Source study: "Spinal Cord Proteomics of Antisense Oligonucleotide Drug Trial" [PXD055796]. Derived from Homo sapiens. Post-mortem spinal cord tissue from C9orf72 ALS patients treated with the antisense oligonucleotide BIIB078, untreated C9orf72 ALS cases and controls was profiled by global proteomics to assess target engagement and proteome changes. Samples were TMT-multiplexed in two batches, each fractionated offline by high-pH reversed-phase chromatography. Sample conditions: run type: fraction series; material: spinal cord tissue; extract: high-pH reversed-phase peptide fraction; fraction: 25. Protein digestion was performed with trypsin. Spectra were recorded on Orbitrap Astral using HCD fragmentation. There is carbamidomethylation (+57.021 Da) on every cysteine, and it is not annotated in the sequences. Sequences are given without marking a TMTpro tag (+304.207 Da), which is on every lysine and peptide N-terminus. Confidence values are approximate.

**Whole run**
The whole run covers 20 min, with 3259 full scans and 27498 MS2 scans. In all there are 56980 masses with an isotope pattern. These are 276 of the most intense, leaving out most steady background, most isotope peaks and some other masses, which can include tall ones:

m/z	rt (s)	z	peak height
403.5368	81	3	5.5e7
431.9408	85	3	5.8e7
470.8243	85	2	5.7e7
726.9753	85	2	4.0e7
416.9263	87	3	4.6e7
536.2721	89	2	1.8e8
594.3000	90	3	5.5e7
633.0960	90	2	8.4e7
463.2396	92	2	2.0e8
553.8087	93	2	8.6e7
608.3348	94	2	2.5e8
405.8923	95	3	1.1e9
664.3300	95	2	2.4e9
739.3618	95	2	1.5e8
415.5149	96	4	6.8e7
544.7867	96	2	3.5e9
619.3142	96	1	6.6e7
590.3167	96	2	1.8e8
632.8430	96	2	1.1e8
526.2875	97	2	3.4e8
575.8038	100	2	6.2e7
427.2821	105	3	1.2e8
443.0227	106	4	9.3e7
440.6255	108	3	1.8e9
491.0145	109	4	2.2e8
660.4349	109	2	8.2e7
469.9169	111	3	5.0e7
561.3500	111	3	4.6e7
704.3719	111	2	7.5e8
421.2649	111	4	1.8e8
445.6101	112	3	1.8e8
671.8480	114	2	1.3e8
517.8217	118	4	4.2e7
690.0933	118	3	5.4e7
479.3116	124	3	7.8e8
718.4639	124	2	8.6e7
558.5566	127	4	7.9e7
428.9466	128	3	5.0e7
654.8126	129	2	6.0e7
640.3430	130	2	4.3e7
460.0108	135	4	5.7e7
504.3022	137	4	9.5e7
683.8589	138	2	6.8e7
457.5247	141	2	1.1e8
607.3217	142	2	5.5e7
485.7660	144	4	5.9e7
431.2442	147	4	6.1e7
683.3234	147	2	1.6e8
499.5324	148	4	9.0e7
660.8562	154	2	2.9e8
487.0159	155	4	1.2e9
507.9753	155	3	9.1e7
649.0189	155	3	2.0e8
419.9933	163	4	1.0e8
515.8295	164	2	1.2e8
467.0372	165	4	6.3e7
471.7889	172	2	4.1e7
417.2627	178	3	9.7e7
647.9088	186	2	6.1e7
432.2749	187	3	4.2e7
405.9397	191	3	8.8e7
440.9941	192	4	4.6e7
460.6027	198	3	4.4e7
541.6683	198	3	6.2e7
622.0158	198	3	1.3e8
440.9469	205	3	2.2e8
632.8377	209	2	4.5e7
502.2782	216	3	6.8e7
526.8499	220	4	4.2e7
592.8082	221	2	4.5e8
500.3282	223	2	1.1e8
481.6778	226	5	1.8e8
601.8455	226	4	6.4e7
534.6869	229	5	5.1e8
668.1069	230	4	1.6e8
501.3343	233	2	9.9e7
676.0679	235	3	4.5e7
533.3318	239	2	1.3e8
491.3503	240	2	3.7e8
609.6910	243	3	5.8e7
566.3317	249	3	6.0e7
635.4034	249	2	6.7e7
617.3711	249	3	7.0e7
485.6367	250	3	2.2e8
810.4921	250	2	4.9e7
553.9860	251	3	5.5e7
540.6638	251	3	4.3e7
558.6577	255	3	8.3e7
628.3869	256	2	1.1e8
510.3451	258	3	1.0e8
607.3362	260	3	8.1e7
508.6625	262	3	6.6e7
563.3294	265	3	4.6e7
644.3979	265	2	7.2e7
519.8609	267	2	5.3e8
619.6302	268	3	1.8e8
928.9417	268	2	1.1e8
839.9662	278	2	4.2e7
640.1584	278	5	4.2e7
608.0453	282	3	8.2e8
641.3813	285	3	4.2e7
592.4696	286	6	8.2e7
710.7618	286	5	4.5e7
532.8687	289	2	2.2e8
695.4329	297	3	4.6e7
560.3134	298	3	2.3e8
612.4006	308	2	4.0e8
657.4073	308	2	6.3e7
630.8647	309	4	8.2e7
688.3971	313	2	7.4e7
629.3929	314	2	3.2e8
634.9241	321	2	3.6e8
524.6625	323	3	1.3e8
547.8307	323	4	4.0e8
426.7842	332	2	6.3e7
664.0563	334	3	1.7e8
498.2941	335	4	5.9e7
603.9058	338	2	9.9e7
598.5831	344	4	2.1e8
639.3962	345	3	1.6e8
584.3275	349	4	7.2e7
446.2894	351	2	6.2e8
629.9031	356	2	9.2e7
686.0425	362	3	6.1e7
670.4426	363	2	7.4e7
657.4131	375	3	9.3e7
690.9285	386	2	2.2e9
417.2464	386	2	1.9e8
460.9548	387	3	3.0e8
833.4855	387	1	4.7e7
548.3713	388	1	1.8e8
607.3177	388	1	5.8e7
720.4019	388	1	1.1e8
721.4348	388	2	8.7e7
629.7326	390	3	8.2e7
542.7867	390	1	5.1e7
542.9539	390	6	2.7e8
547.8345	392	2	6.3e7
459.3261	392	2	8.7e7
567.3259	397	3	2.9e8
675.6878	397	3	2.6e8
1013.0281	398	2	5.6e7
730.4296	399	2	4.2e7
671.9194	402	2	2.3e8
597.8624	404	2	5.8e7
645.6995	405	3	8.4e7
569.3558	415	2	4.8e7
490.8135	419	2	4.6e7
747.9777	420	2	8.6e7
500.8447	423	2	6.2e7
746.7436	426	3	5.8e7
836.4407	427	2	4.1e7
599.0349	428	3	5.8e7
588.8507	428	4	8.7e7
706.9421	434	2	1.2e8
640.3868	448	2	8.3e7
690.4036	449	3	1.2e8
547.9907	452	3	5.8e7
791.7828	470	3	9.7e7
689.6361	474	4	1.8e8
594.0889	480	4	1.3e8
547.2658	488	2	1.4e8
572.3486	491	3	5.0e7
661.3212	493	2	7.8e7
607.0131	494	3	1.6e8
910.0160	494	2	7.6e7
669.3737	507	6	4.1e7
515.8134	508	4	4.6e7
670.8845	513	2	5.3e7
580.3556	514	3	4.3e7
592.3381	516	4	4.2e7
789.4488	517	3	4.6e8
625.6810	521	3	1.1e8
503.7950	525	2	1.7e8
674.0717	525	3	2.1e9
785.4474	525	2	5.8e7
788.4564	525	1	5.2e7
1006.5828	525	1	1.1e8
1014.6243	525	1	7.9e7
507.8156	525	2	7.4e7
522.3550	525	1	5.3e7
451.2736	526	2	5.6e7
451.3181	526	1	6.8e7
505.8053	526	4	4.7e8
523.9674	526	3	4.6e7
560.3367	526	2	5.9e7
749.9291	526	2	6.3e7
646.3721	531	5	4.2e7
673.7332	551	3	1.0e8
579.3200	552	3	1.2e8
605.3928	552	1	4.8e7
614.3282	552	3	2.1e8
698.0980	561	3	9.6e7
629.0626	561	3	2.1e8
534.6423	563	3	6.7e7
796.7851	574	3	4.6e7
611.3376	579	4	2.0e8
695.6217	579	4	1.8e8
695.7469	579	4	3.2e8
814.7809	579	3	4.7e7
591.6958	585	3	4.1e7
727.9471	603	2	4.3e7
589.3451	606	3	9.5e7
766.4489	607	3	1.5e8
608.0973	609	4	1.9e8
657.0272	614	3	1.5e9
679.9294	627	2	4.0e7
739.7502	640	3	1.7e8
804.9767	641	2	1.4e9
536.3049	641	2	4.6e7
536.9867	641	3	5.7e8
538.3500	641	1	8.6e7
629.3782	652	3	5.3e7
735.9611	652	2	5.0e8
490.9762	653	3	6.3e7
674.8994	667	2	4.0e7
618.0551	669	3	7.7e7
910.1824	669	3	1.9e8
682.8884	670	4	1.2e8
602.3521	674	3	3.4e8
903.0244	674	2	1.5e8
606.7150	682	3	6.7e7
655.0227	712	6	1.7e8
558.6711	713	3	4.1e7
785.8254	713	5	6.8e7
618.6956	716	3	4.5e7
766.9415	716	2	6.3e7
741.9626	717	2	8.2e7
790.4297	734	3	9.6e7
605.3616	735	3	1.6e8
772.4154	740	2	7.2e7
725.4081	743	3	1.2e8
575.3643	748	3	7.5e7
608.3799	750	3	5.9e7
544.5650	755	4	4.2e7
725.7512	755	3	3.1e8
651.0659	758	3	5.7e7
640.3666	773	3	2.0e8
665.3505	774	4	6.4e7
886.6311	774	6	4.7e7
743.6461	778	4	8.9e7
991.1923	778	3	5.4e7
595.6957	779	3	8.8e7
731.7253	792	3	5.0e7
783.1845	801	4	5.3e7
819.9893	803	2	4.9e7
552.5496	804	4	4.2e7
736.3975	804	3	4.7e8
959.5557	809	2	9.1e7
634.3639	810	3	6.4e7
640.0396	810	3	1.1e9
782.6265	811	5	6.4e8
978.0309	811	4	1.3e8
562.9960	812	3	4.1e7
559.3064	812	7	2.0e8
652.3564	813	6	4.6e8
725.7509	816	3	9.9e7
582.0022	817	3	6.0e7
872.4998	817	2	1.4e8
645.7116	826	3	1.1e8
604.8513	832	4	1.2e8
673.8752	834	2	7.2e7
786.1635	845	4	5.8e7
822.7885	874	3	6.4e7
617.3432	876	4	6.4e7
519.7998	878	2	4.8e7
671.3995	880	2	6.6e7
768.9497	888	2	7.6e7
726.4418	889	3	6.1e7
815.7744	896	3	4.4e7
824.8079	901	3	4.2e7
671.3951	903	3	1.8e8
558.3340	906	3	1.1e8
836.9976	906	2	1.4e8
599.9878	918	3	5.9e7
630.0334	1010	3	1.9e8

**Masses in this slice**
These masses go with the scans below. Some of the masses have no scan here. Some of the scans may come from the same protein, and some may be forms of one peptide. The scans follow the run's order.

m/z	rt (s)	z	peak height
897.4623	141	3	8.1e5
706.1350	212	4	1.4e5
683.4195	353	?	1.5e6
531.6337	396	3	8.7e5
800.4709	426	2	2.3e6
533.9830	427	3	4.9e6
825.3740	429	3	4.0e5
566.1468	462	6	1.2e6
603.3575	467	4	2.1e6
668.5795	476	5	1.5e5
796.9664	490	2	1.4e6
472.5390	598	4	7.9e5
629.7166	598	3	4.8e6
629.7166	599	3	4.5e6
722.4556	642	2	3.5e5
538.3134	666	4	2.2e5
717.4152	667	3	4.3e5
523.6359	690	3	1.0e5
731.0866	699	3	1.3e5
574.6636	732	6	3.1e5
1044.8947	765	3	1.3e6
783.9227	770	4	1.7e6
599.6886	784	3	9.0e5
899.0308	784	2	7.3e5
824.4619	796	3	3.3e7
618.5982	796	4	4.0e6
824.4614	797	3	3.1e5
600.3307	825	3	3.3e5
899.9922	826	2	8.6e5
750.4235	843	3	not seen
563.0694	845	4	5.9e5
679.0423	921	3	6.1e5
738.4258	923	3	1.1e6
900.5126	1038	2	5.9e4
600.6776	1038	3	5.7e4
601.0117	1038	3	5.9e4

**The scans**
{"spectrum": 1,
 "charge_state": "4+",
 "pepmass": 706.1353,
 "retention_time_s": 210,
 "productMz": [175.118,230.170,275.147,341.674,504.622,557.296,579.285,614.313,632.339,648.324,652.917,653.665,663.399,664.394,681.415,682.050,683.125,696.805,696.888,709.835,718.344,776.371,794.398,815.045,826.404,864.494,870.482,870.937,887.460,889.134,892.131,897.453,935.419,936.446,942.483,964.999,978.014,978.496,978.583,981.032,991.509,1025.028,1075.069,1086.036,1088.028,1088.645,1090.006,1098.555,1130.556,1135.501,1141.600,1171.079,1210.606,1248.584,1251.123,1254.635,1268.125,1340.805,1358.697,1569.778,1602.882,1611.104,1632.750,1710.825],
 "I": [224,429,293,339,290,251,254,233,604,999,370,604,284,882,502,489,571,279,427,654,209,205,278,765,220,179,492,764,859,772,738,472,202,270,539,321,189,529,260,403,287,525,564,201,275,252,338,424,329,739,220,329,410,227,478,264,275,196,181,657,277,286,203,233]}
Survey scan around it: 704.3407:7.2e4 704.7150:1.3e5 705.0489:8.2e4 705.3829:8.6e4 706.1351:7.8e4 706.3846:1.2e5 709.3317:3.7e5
Call: no confident match

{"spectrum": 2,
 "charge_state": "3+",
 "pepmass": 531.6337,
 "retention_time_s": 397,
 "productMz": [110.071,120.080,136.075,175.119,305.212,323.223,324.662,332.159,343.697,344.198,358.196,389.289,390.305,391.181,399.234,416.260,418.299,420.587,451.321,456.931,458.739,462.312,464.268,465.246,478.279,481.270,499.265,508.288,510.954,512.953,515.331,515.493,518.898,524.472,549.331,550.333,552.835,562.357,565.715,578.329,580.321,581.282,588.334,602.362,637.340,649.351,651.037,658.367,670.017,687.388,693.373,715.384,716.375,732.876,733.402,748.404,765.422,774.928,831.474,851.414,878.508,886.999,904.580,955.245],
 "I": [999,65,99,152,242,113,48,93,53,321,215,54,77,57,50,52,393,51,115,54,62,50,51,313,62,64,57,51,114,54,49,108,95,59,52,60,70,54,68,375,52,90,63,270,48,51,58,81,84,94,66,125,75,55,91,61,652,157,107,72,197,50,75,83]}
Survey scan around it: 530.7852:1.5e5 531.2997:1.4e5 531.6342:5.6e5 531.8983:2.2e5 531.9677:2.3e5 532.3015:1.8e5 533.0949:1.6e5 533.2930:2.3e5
Call: CLHIYSVLGAR
Est. probability: 99%
From: Exocyst complex component 6B (EXOC6B, Q9Y2D4)
Fragment ions:
175.12: y(1)
416.26: y(4)
515.33: y(5)
602.36: y(6)
765.42: y(7)
878.51: y(8)
508.29: y(9)++
465.25: b(1)
578.33: b(2)
715.38: b(3)
358.20: b(3)++
399.23: y(4)-NH3
748.40: y(7)-NH3
580.32: b(7)-H2O++
550.33: a(2)
687.39: a(3)
110.07: immonium H
136.08: immonium Y
305.21: tag ion

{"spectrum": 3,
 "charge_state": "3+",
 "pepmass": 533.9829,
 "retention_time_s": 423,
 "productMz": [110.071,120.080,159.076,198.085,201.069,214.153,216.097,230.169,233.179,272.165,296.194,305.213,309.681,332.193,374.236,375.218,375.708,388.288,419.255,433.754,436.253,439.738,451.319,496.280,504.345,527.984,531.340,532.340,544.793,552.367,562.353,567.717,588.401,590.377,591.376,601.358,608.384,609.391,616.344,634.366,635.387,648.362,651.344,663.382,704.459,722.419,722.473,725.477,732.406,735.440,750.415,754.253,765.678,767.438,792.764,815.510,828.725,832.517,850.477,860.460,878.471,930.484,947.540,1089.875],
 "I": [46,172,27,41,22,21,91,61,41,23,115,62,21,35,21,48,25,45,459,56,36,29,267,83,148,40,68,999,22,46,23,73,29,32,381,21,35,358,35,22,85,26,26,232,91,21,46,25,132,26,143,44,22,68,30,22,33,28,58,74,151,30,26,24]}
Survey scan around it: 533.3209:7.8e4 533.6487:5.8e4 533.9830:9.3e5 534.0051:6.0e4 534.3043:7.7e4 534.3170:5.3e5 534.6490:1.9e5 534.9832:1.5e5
Call: NLMSQLGTK
Est. probability: 99%
From: Syntaxin-12 (STX12, Q86Y82)
Fragment ions:
451.32: y(1)
552.37: y(2)
609.39: y(3)
722.47: y(4)
419.26: b(1)
532.34: b(2)
663.38: b(3)
750.42: b(4)
878.47: b(5)
591.38: y(3)-H2O
296.19: y(3)-H2O++
704.46: y(4)-H2O
832.52: y(5)-H2O
732.41: b(4)-H2O
860.46: b(5)-H2O
504.35: a(2)
635.39: a(3)
722.42: a(4)
850.48: a(5)
527.98: p-H2O+++
159.08: GT internal
198.09: SQ-H2O internal
216.10: SQ internal
305.21: tag ion

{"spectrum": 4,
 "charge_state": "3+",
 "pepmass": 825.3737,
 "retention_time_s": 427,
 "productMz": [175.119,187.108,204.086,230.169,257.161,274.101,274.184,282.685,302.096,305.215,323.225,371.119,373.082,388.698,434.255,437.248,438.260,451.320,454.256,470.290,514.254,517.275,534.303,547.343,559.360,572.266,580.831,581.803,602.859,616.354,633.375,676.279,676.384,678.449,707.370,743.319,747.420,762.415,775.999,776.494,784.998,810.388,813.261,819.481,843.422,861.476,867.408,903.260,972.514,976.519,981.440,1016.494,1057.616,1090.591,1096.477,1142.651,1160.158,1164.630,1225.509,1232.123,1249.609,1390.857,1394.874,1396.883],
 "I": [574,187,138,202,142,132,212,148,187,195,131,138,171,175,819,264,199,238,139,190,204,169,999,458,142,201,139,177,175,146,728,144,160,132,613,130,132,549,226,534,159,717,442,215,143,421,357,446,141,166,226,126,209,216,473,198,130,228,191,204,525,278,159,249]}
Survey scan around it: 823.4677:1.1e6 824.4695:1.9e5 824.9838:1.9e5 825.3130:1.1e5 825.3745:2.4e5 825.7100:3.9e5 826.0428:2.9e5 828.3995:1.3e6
Call: ELCCNDESGEDVEVPYVR
Est. probability: 99%
From: Ubiquitin-like modifier-activating enzyme 1 (UBA1, P22314)
Fragment ions:
175.12: y(1)
274.18: y(2)
437.25: y(3)
534.30: y(4)
633.38: y(5)
762.42: y(6)
861.48: y(7)
976.52: y(8)
1249.61: y(11)
434.26: b(1)
547.34: b(2)
707.37: b(3)
867.41: b(4)
981.44: b(5)
1096.48: b(6)
1225.51: b(7)
257.16: y(2)-NH3
517.28: y(4)-NH3
616.35: y(5)-NH3
274.10: ESG internal
302.10: GED internal
305.22: tag ion

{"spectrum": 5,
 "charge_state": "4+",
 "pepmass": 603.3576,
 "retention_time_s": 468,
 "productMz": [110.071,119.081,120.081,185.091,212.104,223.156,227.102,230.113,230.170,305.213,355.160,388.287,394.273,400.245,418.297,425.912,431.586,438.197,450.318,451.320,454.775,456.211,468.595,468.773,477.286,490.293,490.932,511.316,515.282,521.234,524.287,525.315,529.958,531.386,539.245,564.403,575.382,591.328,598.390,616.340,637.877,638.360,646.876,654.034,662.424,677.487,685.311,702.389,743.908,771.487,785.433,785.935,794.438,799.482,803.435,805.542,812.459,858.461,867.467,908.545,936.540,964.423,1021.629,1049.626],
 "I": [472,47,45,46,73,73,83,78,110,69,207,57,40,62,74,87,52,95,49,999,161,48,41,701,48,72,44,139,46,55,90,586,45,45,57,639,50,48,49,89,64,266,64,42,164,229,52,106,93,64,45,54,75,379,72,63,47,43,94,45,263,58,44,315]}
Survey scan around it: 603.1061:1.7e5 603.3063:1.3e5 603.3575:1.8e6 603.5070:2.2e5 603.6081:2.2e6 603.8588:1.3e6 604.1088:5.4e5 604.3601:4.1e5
Call: ILMHHIPEQTTQLLK
Est. probability: 99%
From: Vacuolar protein sorting-associated protein 11 homolog (VPS11, Q9H270)
Fragment ions:
451.32: y(1)
564.40: y(2)
677.49: y(3)
805.54: y(4)
418.30: b(1)
531.39: b(2)
662.42: b(3)
799.48: b(4)
400.25: b(4)++
936.54: b(5)
468.77: b(5)++
1049.63: b(6)
525.32: b(6)++
638.36: b(8)++
425.91: b(8)+++
702.39: b(9)++
468.60: b(9)+++
803.44: b(11)++
867.47: b(12)++
616.34: b(13)+++
654.03: b(14)+++
743.91: b(10)-H2O++
794.44: b(11)-H2O++
858.46: b(12)-H2O++
771.49: a(4)
908.55: a(5)
1021.63: a(6)
212.10: QT-H2O internal
227.10: PE internal
230.11: QT internal
355.16: PEQ internal
456.21: PEQT internal
685.31: PEQTTQ internal
110.07: immonium H
305.21: tag ion

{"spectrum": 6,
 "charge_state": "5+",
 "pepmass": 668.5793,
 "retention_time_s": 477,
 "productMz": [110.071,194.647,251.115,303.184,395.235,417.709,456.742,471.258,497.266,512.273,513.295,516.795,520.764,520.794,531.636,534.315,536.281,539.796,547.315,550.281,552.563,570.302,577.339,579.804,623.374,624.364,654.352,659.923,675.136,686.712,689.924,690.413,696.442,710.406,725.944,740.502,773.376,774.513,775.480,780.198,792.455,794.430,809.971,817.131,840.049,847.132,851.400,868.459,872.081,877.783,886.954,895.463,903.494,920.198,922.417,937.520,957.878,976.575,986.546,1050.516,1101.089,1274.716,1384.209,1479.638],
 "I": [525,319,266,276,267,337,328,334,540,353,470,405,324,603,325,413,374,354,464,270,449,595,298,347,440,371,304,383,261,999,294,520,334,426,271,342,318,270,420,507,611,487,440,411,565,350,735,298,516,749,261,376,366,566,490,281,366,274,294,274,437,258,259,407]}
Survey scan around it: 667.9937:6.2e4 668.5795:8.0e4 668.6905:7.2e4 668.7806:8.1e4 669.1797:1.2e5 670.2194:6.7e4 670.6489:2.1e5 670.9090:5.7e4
Call: QGSLINSLKPSGPTPASGQLSSGDK
Est. probability: 60%
From: Nuclear pore complex protein Nup214 (NUP214, P35658), if the peptide is right
Fragment ions:
623.37: y(3)
710.41: y(4)
895.46: y(16)++
690.41: b(4)
775.48: b(9)++
303.18: y(3)-H2O++
539.80: y(8)-NH3++
794.43: y(14)-H2O++
886.95: y(16)-NH3++
986.55: b(7)-H2O

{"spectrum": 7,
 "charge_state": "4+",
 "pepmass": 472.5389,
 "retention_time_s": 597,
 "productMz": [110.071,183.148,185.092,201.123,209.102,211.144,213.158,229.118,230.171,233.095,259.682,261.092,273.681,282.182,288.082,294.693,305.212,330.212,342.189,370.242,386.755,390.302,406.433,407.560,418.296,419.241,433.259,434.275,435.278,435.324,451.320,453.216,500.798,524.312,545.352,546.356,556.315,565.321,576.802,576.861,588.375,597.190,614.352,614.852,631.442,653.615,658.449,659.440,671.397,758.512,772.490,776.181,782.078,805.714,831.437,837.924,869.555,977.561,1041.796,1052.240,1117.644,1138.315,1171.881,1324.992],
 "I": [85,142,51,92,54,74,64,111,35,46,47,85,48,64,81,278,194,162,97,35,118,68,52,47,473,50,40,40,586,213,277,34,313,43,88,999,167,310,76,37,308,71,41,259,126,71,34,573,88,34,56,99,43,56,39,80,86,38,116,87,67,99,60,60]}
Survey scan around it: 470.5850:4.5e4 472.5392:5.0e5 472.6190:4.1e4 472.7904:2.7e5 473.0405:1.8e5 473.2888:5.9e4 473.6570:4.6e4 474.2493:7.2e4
Call: LQIVEMPLAHK
Est. probability: 99%
From: Serpin H1 (SERPINH1, P50454)
Fragment ions:
451.32: y(1)
588.38: y(2)
294.69: y(2)++
330.21: y(3)++
772.49: y(4)
386.76: y(4)++
869.56: y(5)
435.28: y(5)++
500.80: y(6)++
565.32: y(7)++
614.85: y(8)++
671.40: y(9)++
418.30: b(1)
546.36: b(2)
659.44: b(3)
758.51: b(4)
556.32: y(7)-H2O++
390.30: a(1)
631.44: a(3)
183.15: PL-CO internal
201.12: VE-CO internal
209.10: AH internal
211.14: PL internal
213.16: IV internal
229.12: VE internal
233.10: EM-CO internal
261.09: EM internal
282.18: PLA internal
419.24: PLAH internal
110.07: immonium H
305.21: tag ion

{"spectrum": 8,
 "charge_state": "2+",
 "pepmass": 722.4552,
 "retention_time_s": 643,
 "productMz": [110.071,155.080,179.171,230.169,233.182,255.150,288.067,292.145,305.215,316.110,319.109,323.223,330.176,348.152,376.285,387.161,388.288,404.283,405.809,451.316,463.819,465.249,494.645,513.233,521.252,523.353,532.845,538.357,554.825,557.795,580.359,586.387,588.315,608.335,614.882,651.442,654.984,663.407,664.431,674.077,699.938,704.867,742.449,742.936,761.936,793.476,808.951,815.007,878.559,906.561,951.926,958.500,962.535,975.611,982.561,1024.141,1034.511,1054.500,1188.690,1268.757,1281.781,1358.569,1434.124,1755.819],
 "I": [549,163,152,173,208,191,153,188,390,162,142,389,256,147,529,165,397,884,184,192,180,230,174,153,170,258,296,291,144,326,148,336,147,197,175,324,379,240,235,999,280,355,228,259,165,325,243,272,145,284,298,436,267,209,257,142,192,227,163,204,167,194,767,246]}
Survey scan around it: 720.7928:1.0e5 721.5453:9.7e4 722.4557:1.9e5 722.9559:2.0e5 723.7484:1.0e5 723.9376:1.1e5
Call: VFLELSK
Est. probability: 95%
From: ABC-type organic anion transporter ABCA8 (ABCA8, O94911) (or a close relative)
Fragment ions:
451.32: y(1)
538.36: y(2)
651.44: y(3)
404.28: b(1)
664.43: b(3)
793.48: b(4)
906.56: b(5)
376.29: a(1)
523.35: a(2)
305.22: tag ion

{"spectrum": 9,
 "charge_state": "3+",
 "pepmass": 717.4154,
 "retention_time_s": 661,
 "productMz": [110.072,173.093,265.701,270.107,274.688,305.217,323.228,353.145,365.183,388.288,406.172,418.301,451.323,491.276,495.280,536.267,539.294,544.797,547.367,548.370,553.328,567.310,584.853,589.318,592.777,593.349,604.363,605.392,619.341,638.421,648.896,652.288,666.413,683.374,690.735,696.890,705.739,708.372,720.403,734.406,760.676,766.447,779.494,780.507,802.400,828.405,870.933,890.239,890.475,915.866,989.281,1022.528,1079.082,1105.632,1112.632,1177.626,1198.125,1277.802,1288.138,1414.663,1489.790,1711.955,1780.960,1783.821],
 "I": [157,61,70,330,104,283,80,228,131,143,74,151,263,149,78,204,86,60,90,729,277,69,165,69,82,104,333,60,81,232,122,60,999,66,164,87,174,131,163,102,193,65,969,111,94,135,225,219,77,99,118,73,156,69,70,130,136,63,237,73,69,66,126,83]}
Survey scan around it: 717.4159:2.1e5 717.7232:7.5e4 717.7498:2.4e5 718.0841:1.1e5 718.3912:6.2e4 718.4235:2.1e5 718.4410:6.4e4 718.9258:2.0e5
Call: FTLLPPTSPGDTAPK
Est. probability: 99%
From: Mannosyl-oligosaccharide glucosidase (MOGS, Q13724)
Fragment ions:
451.32: y(1)
548.37: y(2)
274.69: y(2)++
495.28: y(7)++
1177.63: y(9)
589.32: y(9)++
553.33: b(2)
666.41: b(3)
779.49: b(4)
734.41: y(12)-NH3++
638.42: a(3)
270.11: PGD internal

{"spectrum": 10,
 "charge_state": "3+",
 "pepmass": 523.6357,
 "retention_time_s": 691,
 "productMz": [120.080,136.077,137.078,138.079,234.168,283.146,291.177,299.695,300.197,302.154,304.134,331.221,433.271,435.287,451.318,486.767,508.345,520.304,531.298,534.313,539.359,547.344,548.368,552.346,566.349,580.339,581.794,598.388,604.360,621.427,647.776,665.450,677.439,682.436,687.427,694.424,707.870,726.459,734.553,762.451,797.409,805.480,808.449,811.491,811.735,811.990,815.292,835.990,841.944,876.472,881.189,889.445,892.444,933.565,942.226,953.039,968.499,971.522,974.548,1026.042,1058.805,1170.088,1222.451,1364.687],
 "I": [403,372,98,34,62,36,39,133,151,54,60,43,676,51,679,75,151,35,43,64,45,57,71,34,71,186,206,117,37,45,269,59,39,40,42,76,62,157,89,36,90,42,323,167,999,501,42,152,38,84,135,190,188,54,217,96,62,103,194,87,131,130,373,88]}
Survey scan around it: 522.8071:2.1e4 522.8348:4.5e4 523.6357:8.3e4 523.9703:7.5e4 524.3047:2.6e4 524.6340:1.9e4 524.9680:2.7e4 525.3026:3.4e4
Call: QFLDYFK
Est. probability: 99%
From: Ubiquitin-like modifier-activating enzyme 1 (UBA1, P22314)
Fragment ions:
451.32: y(1)
598.39: y(2)
299.70: y(2)++
876.47: y(4)
433.27: b(1)
580.34: b(2)
808.45: b(4)
971.52: b(5)
486.77: y(5)-NH3++
552.35: a(2)
120.08: immonium F
136.08: immonium Y

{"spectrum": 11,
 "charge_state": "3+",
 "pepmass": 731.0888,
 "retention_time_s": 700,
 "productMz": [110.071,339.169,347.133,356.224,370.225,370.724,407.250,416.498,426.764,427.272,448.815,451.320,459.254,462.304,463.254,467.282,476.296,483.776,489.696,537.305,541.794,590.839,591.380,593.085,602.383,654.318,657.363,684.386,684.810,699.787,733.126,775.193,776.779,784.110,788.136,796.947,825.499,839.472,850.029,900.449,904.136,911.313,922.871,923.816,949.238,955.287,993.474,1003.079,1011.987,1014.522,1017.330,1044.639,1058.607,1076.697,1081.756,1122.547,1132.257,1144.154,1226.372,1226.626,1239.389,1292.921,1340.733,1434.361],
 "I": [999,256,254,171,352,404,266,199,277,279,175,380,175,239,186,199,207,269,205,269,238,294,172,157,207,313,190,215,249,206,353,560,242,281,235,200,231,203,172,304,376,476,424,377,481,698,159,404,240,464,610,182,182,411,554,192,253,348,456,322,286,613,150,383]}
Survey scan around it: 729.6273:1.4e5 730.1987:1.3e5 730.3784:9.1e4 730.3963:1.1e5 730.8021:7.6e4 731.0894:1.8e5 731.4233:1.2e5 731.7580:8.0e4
Call: SPLHLVQMPPVIVETAR
Est. probability: 90%
From: Phosphatidylinositol 4-kinase type 2-alpha (PI4K2A, Q9BTU6)
Fragment ions:
602.38: b(3)
370.23: b(4)++
426.76: b(5)++
476.30: b(6)++
110.07: immonium H

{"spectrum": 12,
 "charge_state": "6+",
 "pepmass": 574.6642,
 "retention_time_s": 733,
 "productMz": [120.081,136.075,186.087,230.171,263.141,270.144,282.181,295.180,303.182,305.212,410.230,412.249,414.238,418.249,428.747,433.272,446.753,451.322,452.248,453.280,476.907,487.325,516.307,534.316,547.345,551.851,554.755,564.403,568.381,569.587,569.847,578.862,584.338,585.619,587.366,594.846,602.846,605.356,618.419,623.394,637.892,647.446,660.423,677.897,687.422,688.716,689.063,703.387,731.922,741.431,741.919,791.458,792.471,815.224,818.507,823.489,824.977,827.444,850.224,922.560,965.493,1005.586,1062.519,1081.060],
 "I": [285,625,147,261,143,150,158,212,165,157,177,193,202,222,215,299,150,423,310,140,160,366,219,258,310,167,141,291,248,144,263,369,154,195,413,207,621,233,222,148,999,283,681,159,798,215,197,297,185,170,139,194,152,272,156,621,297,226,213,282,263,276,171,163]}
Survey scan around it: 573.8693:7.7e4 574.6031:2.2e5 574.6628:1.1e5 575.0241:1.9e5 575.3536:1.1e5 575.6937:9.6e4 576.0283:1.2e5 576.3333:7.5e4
Call: QTASVTLQAIAAQNAAVQAVNAHSNILK via the M+2 peak
Est. probability: 90%
From: MICOS complex subunit MIC60 (IMMT, Q16891)
Fragment ions:
451.32: y(1)
564.40: y(2)
433.27: b(1)
534.32: b(2)
605.36: b(3)
791.46: b(5)
1005.59: b(7)
516.31: b(2)-H2O
305.21: tag ion

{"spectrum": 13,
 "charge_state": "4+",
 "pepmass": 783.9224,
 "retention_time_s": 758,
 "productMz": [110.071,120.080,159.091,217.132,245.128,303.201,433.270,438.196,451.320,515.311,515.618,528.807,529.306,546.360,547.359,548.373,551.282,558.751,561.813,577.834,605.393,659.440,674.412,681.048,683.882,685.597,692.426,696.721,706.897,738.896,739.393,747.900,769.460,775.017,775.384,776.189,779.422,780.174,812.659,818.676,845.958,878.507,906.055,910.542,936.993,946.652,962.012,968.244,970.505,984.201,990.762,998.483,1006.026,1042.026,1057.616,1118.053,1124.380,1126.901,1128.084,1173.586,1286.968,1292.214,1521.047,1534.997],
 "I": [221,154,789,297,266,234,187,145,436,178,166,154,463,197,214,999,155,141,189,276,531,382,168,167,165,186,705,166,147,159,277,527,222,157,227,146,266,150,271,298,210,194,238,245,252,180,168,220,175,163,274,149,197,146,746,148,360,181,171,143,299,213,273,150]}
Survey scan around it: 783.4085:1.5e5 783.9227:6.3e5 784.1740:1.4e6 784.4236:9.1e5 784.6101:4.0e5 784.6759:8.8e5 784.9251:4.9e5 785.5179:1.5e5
Call: QLLHNFPPDQLTSSGAPFWSGPK
Est. probability: 99%
From: Ubiquitin-like modifier-activating enzyme 1 (UBA1, P22314)
Fragment ions:
451.32: y(1)
548.37: y(2)
605.39: y(3)
303.20: y(3)++
692.43: y(4)
878.51: y(5)
561.81: y(7)++
433.27: b(1)
546.36: b(2)
659.44: b(3)
910.54: b(5)
1057.62: b(6)
529.31: b(6)++
577.83: b(7)++
683.88: b(9)++
747.90: b(10)++
970.51: b(15)++
1006.03: b(16)++
1128.08: b(18)++
674.41: y(4)-H2O
738.90: b(10)-H2O++
739.39: b(10)-NH3++
845.96: b(12)-H2O++
962.01: b(15)-NH3++
779.42: p-H2O++++
217.13: FP-CO internal
245.13: FP internal
438.20: PPDQ internal
551.28: PPDQL internal
110.07: immonium H
120.08: immonium F
159.09: immonium W

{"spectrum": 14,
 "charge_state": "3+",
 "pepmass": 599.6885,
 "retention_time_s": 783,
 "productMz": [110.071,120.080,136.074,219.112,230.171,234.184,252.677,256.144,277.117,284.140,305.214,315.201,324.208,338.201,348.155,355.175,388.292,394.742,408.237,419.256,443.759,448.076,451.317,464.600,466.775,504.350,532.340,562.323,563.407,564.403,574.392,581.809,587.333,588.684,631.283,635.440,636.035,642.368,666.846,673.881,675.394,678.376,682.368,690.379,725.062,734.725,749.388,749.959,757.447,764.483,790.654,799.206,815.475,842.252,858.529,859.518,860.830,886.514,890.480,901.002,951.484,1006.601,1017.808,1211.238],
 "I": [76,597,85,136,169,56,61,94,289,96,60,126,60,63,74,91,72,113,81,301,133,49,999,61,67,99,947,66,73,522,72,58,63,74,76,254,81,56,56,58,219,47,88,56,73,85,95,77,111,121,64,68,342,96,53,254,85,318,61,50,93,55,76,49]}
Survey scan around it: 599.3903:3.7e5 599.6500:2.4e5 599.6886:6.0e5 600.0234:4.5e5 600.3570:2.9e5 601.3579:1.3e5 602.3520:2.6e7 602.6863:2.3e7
Call: NIPWAFEAIK
Est. probability: 99%
From: Protein mono-ADP-ribosyltransferase PARP4 (PARP4, Q9UKK3)
Fragment ions:
451.32: y(1)
564.40: y(2)
635.44: y(3)
764.48: y(4)
419.26: b(1)
532.34: b(2)
815.48: b(4)
886.51: b(5)
504.35: a(2)
219.11: AF internal
256.14: PW-CO internal
277.12: FE internal
284.14: PW internal
348.16: AFE internal
355.18: PWA internal
631.28: PWAFE internal
120.08: immonium F
305.21: tag ion

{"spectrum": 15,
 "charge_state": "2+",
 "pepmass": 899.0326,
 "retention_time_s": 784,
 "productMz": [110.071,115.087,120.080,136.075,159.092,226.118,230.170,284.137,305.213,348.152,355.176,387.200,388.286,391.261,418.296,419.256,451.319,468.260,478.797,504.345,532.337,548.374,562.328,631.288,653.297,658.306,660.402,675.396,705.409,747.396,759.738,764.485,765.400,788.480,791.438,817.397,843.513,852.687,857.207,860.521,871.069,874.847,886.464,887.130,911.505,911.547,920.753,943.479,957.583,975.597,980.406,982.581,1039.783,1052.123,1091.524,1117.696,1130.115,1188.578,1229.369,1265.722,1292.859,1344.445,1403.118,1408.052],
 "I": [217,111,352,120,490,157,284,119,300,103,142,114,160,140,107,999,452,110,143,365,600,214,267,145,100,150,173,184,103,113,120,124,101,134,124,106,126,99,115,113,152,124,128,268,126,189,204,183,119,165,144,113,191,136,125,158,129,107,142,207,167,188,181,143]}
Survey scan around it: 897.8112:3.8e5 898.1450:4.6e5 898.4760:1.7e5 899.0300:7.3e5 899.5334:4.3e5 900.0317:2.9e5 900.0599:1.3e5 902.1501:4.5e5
Same neutral mass as scan 14, at another charge and at about the same time. Shared peaks include scan 14's b(1), b(2), y(1) and y(4).
Call: NIPWAFEAIK
Est. probability: 98%
From: Protein mono-ADP-ribosyltransferase PARP4 (PARP4, Q9UKK3)
Fragment ions:
451.32: y(1)
764.49: y(4)
911.55: y(5)
982.58: y(6)
1265.72: y(8)
419.26: b(1)
532.34: b(2)
391.26: a(1)
504.35: a(2)
348.15: AFE internal
355.18: PWA internal
468.26: IPWA internal
631.29: PWAFE internal
120.08: immonium F
159.09: immonium W
305.21: tag ion

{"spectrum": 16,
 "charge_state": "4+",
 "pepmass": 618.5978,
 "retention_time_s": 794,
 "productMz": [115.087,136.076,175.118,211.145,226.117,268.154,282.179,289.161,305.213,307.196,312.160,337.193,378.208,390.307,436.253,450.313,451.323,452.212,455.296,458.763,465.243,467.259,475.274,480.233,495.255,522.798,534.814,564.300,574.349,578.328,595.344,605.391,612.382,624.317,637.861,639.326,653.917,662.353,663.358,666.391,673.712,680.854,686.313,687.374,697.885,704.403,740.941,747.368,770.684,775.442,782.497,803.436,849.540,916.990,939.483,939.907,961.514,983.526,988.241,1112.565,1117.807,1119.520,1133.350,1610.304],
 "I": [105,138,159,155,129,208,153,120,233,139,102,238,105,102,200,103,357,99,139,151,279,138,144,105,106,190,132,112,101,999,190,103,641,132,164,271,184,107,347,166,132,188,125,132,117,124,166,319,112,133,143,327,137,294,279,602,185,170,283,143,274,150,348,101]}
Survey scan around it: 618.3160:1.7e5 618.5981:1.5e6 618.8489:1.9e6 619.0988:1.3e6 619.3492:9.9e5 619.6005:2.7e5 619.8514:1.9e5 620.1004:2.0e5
Call: CLPQIQLYGPTNVAPIINR
Est. probability: 90%
From: Copine-6 (CPNE6, O95741)
Fragment ions:
175.12: y(1)
289.16: y(2)
612.38: y(5)
465.24: b(1)
578.33: b(2)
803.44: b(4)
666.39: y(6)-NH3
775.44: a(4)
282.18: API internal
467.26: PQIQ internal
136.08: immonium Y
305.21: tag ion

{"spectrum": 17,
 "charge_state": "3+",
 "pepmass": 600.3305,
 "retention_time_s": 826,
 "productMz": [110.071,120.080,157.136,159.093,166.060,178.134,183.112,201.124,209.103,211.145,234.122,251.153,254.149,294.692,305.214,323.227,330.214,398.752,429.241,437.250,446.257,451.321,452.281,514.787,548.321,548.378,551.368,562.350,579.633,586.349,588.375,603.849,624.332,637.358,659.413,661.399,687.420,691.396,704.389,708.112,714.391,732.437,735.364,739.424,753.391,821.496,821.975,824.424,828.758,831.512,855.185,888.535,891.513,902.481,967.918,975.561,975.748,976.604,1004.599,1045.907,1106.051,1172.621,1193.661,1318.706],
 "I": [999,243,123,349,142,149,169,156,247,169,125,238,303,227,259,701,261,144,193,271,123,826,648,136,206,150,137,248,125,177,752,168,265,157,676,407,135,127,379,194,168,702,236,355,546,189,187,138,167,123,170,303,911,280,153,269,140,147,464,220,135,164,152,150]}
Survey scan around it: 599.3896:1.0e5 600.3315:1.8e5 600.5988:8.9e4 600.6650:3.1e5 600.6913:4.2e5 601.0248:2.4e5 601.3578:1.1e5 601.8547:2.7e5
Call: FWDASGVALRPLY
Est. probability: 99%
From: Lethal(2) giant larvae protein homolog 1 (LLGL1, Q15334)
Fragment ions:
548.32: y(4)
661.40: y(5)
732.44: y(6)
831.51: y(7)
888.54: y(8)
975.56: y(9)
452.28: b(1)
753.39: b(3)
824.42: b(4)
704.39: b(10)++
735.36: b(3)-H2O
120.08: immonium F
159.09: immonium W
305.21: tag ion

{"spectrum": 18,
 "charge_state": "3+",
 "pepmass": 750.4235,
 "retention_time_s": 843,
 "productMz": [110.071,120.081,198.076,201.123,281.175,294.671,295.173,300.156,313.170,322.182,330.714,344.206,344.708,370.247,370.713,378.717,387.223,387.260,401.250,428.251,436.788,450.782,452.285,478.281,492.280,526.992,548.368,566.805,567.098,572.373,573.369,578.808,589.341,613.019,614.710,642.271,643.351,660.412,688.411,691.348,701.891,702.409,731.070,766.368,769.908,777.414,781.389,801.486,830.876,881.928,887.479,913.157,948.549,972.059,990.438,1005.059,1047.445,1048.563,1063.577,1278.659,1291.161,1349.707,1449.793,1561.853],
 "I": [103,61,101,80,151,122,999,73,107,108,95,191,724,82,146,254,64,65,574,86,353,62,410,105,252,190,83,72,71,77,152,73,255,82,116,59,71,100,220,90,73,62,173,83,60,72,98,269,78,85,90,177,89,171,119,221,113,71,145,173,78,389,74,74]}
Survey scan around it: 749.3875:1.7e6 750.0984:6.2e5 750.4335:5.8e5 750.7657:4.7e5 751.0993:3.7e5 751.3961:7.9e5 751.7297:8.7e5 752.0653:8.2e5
Call: FHVLVASQDFVESVLVR
Est. probability: 98%
From: Target of Myb1 membrane trafficking protein (TOM1, O60784)
Fragment ions:
573.37: y(5)
702.41: y(6)
948.55: y(8)
1063.58: y(9)
1278.66: y(11)
1349.71: y(12)
1561.85: y(14)
452.29: b(1)
589.34: b(2)
295.17: b(2)++
688.41: b(3)
344.71: b(3)++
801.49: b(4)
401.25: b(4)++
450.78: b(5)++
370.25: y(3)-NH3
660.41: a(3)
110.07: immonium H
120.08: immonium F

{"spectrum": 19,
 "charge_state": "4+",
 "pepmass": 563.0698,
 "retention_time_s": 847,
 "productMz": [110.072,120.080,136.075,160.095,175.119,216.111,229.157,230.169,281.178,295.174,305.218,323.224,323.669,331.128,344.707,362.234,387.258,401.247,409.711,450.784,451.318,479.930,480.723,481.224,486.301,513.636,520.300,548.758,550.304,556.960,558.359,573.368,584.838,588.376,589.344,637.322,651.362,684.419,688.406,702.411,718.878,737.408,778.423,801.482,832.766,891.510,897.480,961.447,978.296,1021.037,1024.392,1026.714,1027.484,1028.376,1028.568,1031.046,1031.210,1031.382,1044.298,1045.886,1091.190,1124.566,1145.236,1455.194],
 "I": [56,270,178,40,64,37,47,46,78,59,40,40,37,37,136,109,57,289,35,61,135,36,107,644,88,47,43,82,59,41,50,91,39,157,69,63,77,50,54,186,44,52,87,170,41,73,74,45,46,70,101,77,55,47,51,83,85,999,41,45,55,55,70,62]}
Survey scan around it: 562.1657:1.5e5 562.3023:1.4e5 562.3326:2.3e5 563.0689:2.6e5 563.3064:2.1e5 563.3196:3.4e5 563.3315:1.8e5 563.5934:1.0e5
Same neutral mass as scan 18, at another charge and at about the same time. Shared peaks include scan 18's b(2)++, b(3), b(3)++, b(4), b(4)++, b(5)++, y(5) and y(6).
Call: FHVLVASQDFVESVLVR
Est. probability: 99%
From: Target of Myb1 membrane trafficking protein (TOM1, O60784)
Fragment ions:
175.12: y(1)
573.37: y(5)
702.41: y(6)
589.34: b(2)
295.17: b(2)++
688.41: b(3)
344.71: b(3)++
801.48: b(4)
401.25: b(4)++
450.78: b(5)++
486.30: b(6)++
651.36: b(9)++
584.84: b(8)-H2O++
110.07: immonium H
120.08: immonium F

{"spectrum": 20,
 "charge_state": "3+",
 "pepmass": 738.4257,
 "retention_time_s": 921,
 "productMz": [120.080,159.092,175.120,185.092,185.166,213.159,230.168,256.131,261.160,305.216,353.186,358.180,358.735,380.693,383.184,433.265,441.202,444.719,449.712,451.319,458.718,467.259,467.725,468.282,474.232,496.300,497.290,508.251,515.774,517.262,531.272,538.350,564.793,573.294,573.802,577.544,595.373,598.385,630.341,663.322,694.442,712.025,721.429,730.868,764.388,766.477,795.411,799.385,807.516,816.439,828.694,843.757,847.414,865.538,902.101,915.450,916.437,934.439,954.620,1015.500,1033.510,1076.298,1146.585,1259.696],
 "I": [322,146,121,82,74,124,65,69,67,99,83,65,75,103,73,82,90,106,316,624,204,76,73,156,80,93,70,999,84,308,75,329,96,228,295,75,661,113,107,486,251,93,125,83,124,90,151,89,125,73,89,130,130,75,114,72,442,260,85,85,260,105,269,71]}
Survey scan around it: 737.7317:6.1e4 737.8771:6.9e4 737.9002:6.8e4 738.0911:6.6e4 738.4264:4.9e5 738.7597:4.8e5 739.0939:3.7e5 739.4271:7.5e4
Call: ENDPSSVLLFLVGSK
Est. probability: 99%
From: Ras-related protein Rab-34 (RAB34, Q9BZG1)
Fragment ions:
451.32: y(1)
538.35: y(2)
595.37: y(3)
694.44: y(4)
807.52: y(5)
663.32: b(3)
847.41: b(5)
934.44: b(6)
1033.51: b(7)
1146.59: b(8)
1259.70: b(9)
531.27: b(2)-NH3
916.44: b(6)-H2O
1015.50: b(7)-H2O
185.09: PS internal
185.17: VL-CO internal
213.16: VL internal
261.16: LF internal
120.08: immonium F
305.22: tag ion

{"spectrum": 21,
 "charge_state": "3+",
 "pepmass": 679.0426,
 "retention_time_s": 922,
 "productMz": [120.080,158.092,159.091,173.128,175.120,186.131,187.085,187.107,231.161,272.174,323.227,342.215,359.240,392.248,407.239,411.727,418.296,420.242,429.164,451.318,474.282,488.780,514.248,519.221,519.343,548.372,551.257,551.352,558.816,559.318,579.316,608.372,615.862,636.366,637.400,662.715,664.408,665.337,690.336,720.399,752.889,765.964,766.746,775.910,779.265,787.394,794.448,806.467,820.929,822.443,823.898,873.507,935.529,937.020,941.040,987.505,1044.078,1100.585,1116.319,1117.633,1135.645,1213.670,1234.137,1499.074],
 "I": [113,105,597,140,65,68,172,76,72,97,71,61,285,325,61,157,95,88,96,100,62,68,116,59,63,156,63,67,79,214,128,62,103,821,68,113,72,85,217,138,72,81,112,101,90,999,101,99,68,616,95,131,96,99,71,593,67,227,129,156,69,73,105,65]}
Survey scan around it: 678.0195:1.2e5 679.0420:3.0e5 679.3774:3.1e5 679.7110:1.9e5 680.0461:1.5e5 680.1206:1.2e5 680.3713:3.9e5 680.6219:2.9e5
Call: SPFWILSIPSEDIAR
Est. probability: 99%
From: tRNA (guanine(10)-N(2))-methyltransferase TRMT11 (TRMT11, Q7Z4G4)
Fragment ions:
175.12: y(1)
359.24: y(3)
690.34: y(6)
787.39: y(7)
987.51: y(9)
1100.59: y(10)
1213.67: y(11)
392.25: b(1)
636.37: b(3)
822.44: b(4)
935.53: b(5)
1135.65: b(7)
158.09: y(1)-NH3
342.22: y(3)-NH3
1117.63: b(7)-H2O
608.37: a(3)
794.45: a(4)
120.08: immonium F
159.09: immonium W

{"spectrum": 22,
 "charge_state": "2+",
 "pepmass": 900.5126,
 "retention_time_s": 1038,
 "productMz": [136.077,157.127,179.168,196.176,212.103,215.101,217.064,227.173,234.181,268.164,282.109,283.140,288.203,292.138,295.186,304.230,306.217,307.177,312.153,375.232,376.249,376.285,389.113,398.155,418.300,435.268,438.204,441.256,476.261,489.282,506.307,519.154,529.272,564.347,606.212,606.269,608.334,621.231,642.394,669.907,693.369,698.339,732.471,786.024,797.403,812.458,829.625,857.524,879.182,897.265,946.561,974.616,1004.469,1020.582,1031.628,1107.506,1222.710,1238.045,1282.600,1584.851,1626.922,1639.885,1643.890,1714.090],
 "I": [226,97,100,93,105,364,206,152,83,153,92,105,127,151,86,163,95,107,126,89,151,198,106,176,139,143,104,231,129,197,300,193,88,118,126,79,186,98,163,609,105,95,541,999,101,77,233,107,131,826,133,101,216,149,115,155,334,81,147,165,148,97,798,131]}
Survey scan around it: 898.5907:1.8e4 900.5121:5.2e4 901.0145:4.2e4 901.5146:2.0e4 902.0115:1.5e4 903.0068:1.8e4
Call: ASDYLVDLIAFLR
Est. probability: 99%
From: Exocyst complex component 6B (EXOC6B, Q9Y2D4)
Fragment ions:
288.20: y(2)
435.27: y(3)
506.31: y(4)
732.47: y(6)
946.56: y(8)
1222.71: y(10)
376.25: b(1)
489.28: y(4)-NH3
136.08: immonium Y

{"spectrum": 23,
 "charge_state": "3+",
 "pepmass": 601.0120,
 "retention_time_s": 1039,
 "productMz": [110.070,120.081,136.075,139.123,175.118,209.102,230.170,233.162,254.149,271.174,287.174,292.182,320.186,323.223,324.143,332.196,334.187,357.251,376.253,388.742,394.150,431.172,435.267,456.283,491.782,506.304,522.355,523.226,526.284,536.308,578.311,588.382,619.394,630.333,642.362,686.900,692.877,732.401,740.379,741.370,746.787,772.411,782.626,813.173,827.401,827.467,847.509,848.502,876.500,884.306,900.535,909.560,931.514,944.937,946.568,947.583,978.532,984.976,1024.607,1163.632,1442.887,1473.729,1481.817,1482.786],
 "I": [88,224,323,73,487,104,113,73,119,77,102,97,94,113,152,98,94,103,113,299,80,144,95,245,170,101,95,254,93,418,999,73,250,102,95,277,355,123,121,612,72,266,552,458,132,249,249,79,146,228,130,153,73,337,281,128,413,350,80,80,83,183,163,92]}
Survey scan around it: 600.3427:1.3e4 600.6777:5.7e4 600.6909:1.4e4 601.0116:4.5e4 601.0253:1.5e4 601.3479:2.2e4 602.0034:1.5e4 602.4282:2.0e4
Call: ASDYLVDLIAFLR via the M+1 peak
Est. probability: 99%
From: Exocyst complex component 6B (EXOC6B, Q9Y2D4)
Fragment ions:
175.12: y(1)
435.27: y(3)
506.30: y(4)
619.39: y(5)
847.51: y(7)
946.57: y(8)
376.25: b(1)
578.31: b(3)
741.37: b(4)
271.17: y(2)-NH3
1163.63: b(8)-H2O
332.20: IAF internal
120.08: immonium F
136.08: immonium Y

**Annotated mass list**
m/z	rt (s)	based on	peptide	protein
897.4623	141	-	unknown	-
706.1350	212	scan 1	unknown	-
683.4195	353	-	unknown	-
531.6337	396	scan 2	CLHIYSVLGAR	EXOC6B
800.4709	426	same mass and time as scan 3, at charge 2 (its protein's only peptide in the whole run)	NLMSQLGTK	STX12 (rests on one peptide)
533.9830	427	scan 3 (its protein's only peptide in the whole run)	NLMSQLGTK	STX12 (rests on one peptide)
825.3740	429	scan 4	ELCCNDESGEDVEVPYVR	UBA1
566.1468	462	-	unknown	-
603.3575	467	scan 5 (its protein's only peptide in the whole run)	ILMHHIPEQTTQLLK	VPS11 (rests on one peptide)
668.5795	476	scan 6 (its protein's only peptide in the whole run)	QGSLINSLKPSGPTPASGQLSSGDK (uncertain)	NUP214, if the peptide is right (rests on one peptide)
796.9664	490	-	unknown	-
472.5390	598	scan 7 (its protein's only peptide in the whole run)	LQIVEMPLAHK	SERPINH1 (rests on one peptide)
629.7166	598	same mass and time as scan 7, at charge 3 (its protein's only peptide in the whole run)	LQIVEMPLAHK	SERPINH1 (rests on one peptide)
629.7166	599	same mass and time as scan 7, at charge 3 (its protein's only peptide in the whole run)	LQIVEMPLAHK	SERPINH1 (rests on one peptide)
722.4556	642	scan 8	VFLELSK	ABCA8 (or a close relative)
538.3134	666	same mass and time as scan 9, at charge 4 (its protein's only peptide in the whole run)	FTLLPPTSPGDTAPK	MOGS (rests on one peptide)
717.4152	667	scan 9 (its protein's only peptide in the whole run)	FTLLPPTSPGDTAPK	MOGS (rests on one peptide)
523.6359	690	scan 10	QFLDYFK	UBA1
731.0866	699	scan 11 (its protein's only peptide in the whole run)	SPLHLVQMPPVIVETAR	PI4K2A (rests on one peptide)
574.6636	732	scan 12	QTASVTLQAIAAQNAAVQAVNAHSNILK via the M+2 peak	IMMT
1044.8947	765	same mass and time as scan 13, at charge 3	QLLHNFPPDQLTSSGAPFWSGPK	UBA1
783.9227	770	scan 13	QLLHNFPPDQLTSSGAPFWSGPK	UBA1
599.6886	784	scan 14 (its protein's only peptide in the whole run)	NIPWAFEAIK	PARP4 (rests on one peptide)
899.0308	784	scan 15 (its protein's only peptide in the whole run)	NIPWAFEAIK	PARP4 (rests on one peptide)
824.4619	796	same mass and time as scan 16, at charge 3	CLPQIQLYGPTNVAPIINR	CPNE6
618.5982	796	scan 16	CLPQIQLYGPTNVAPIINR	CPNE6
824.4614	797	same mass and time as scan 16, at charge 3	CLPQIQLYGPTNVAPIINR	CPNE6
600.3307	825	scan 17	FWDASGVALRPLY	LLGL1
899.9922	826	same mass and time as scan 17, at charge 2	FWDASGVALRPLY	LLGL1
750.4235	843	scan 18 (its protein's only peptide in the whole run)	FHVLVASQDFVESVLVR	TOM1 (rests on one peptide)
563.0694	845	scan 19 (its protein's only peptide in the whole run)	FHVLVASQDFVESVLVR	TOM1 (rests on one peptide)
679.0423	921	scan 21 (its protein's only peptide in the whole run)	SPFWILSIPSEDIAR	TRMT11 (rests on one peptide)
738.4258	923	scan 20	ENDPSSVLLFLVGSK	RAB34
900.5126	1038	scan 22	ASDYLVDLIAFLR	EXOC6B
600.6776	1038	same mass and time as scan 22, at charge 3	ASDYLVDLIAFLR	EXOC6B
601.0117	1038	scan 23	ASDYLVDLIAFLR via the M+1 peak	EXOC6B

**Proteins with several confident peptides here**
- Scans 2, 22 and 23: 2 peptides of Exocyst complex component 6B (EXOC6B, Q9Y2D4). These scans cover residues 298-308 and 638-650 of its 811 residues.
- Scans 4, 10 and 13: 3 peptides of Ubiquitin-like modifier-activating enzyme 1 (UBA1, P22314). These scans cover residues 724-746, 974-980 and 1037-1054 of its 1058 residues.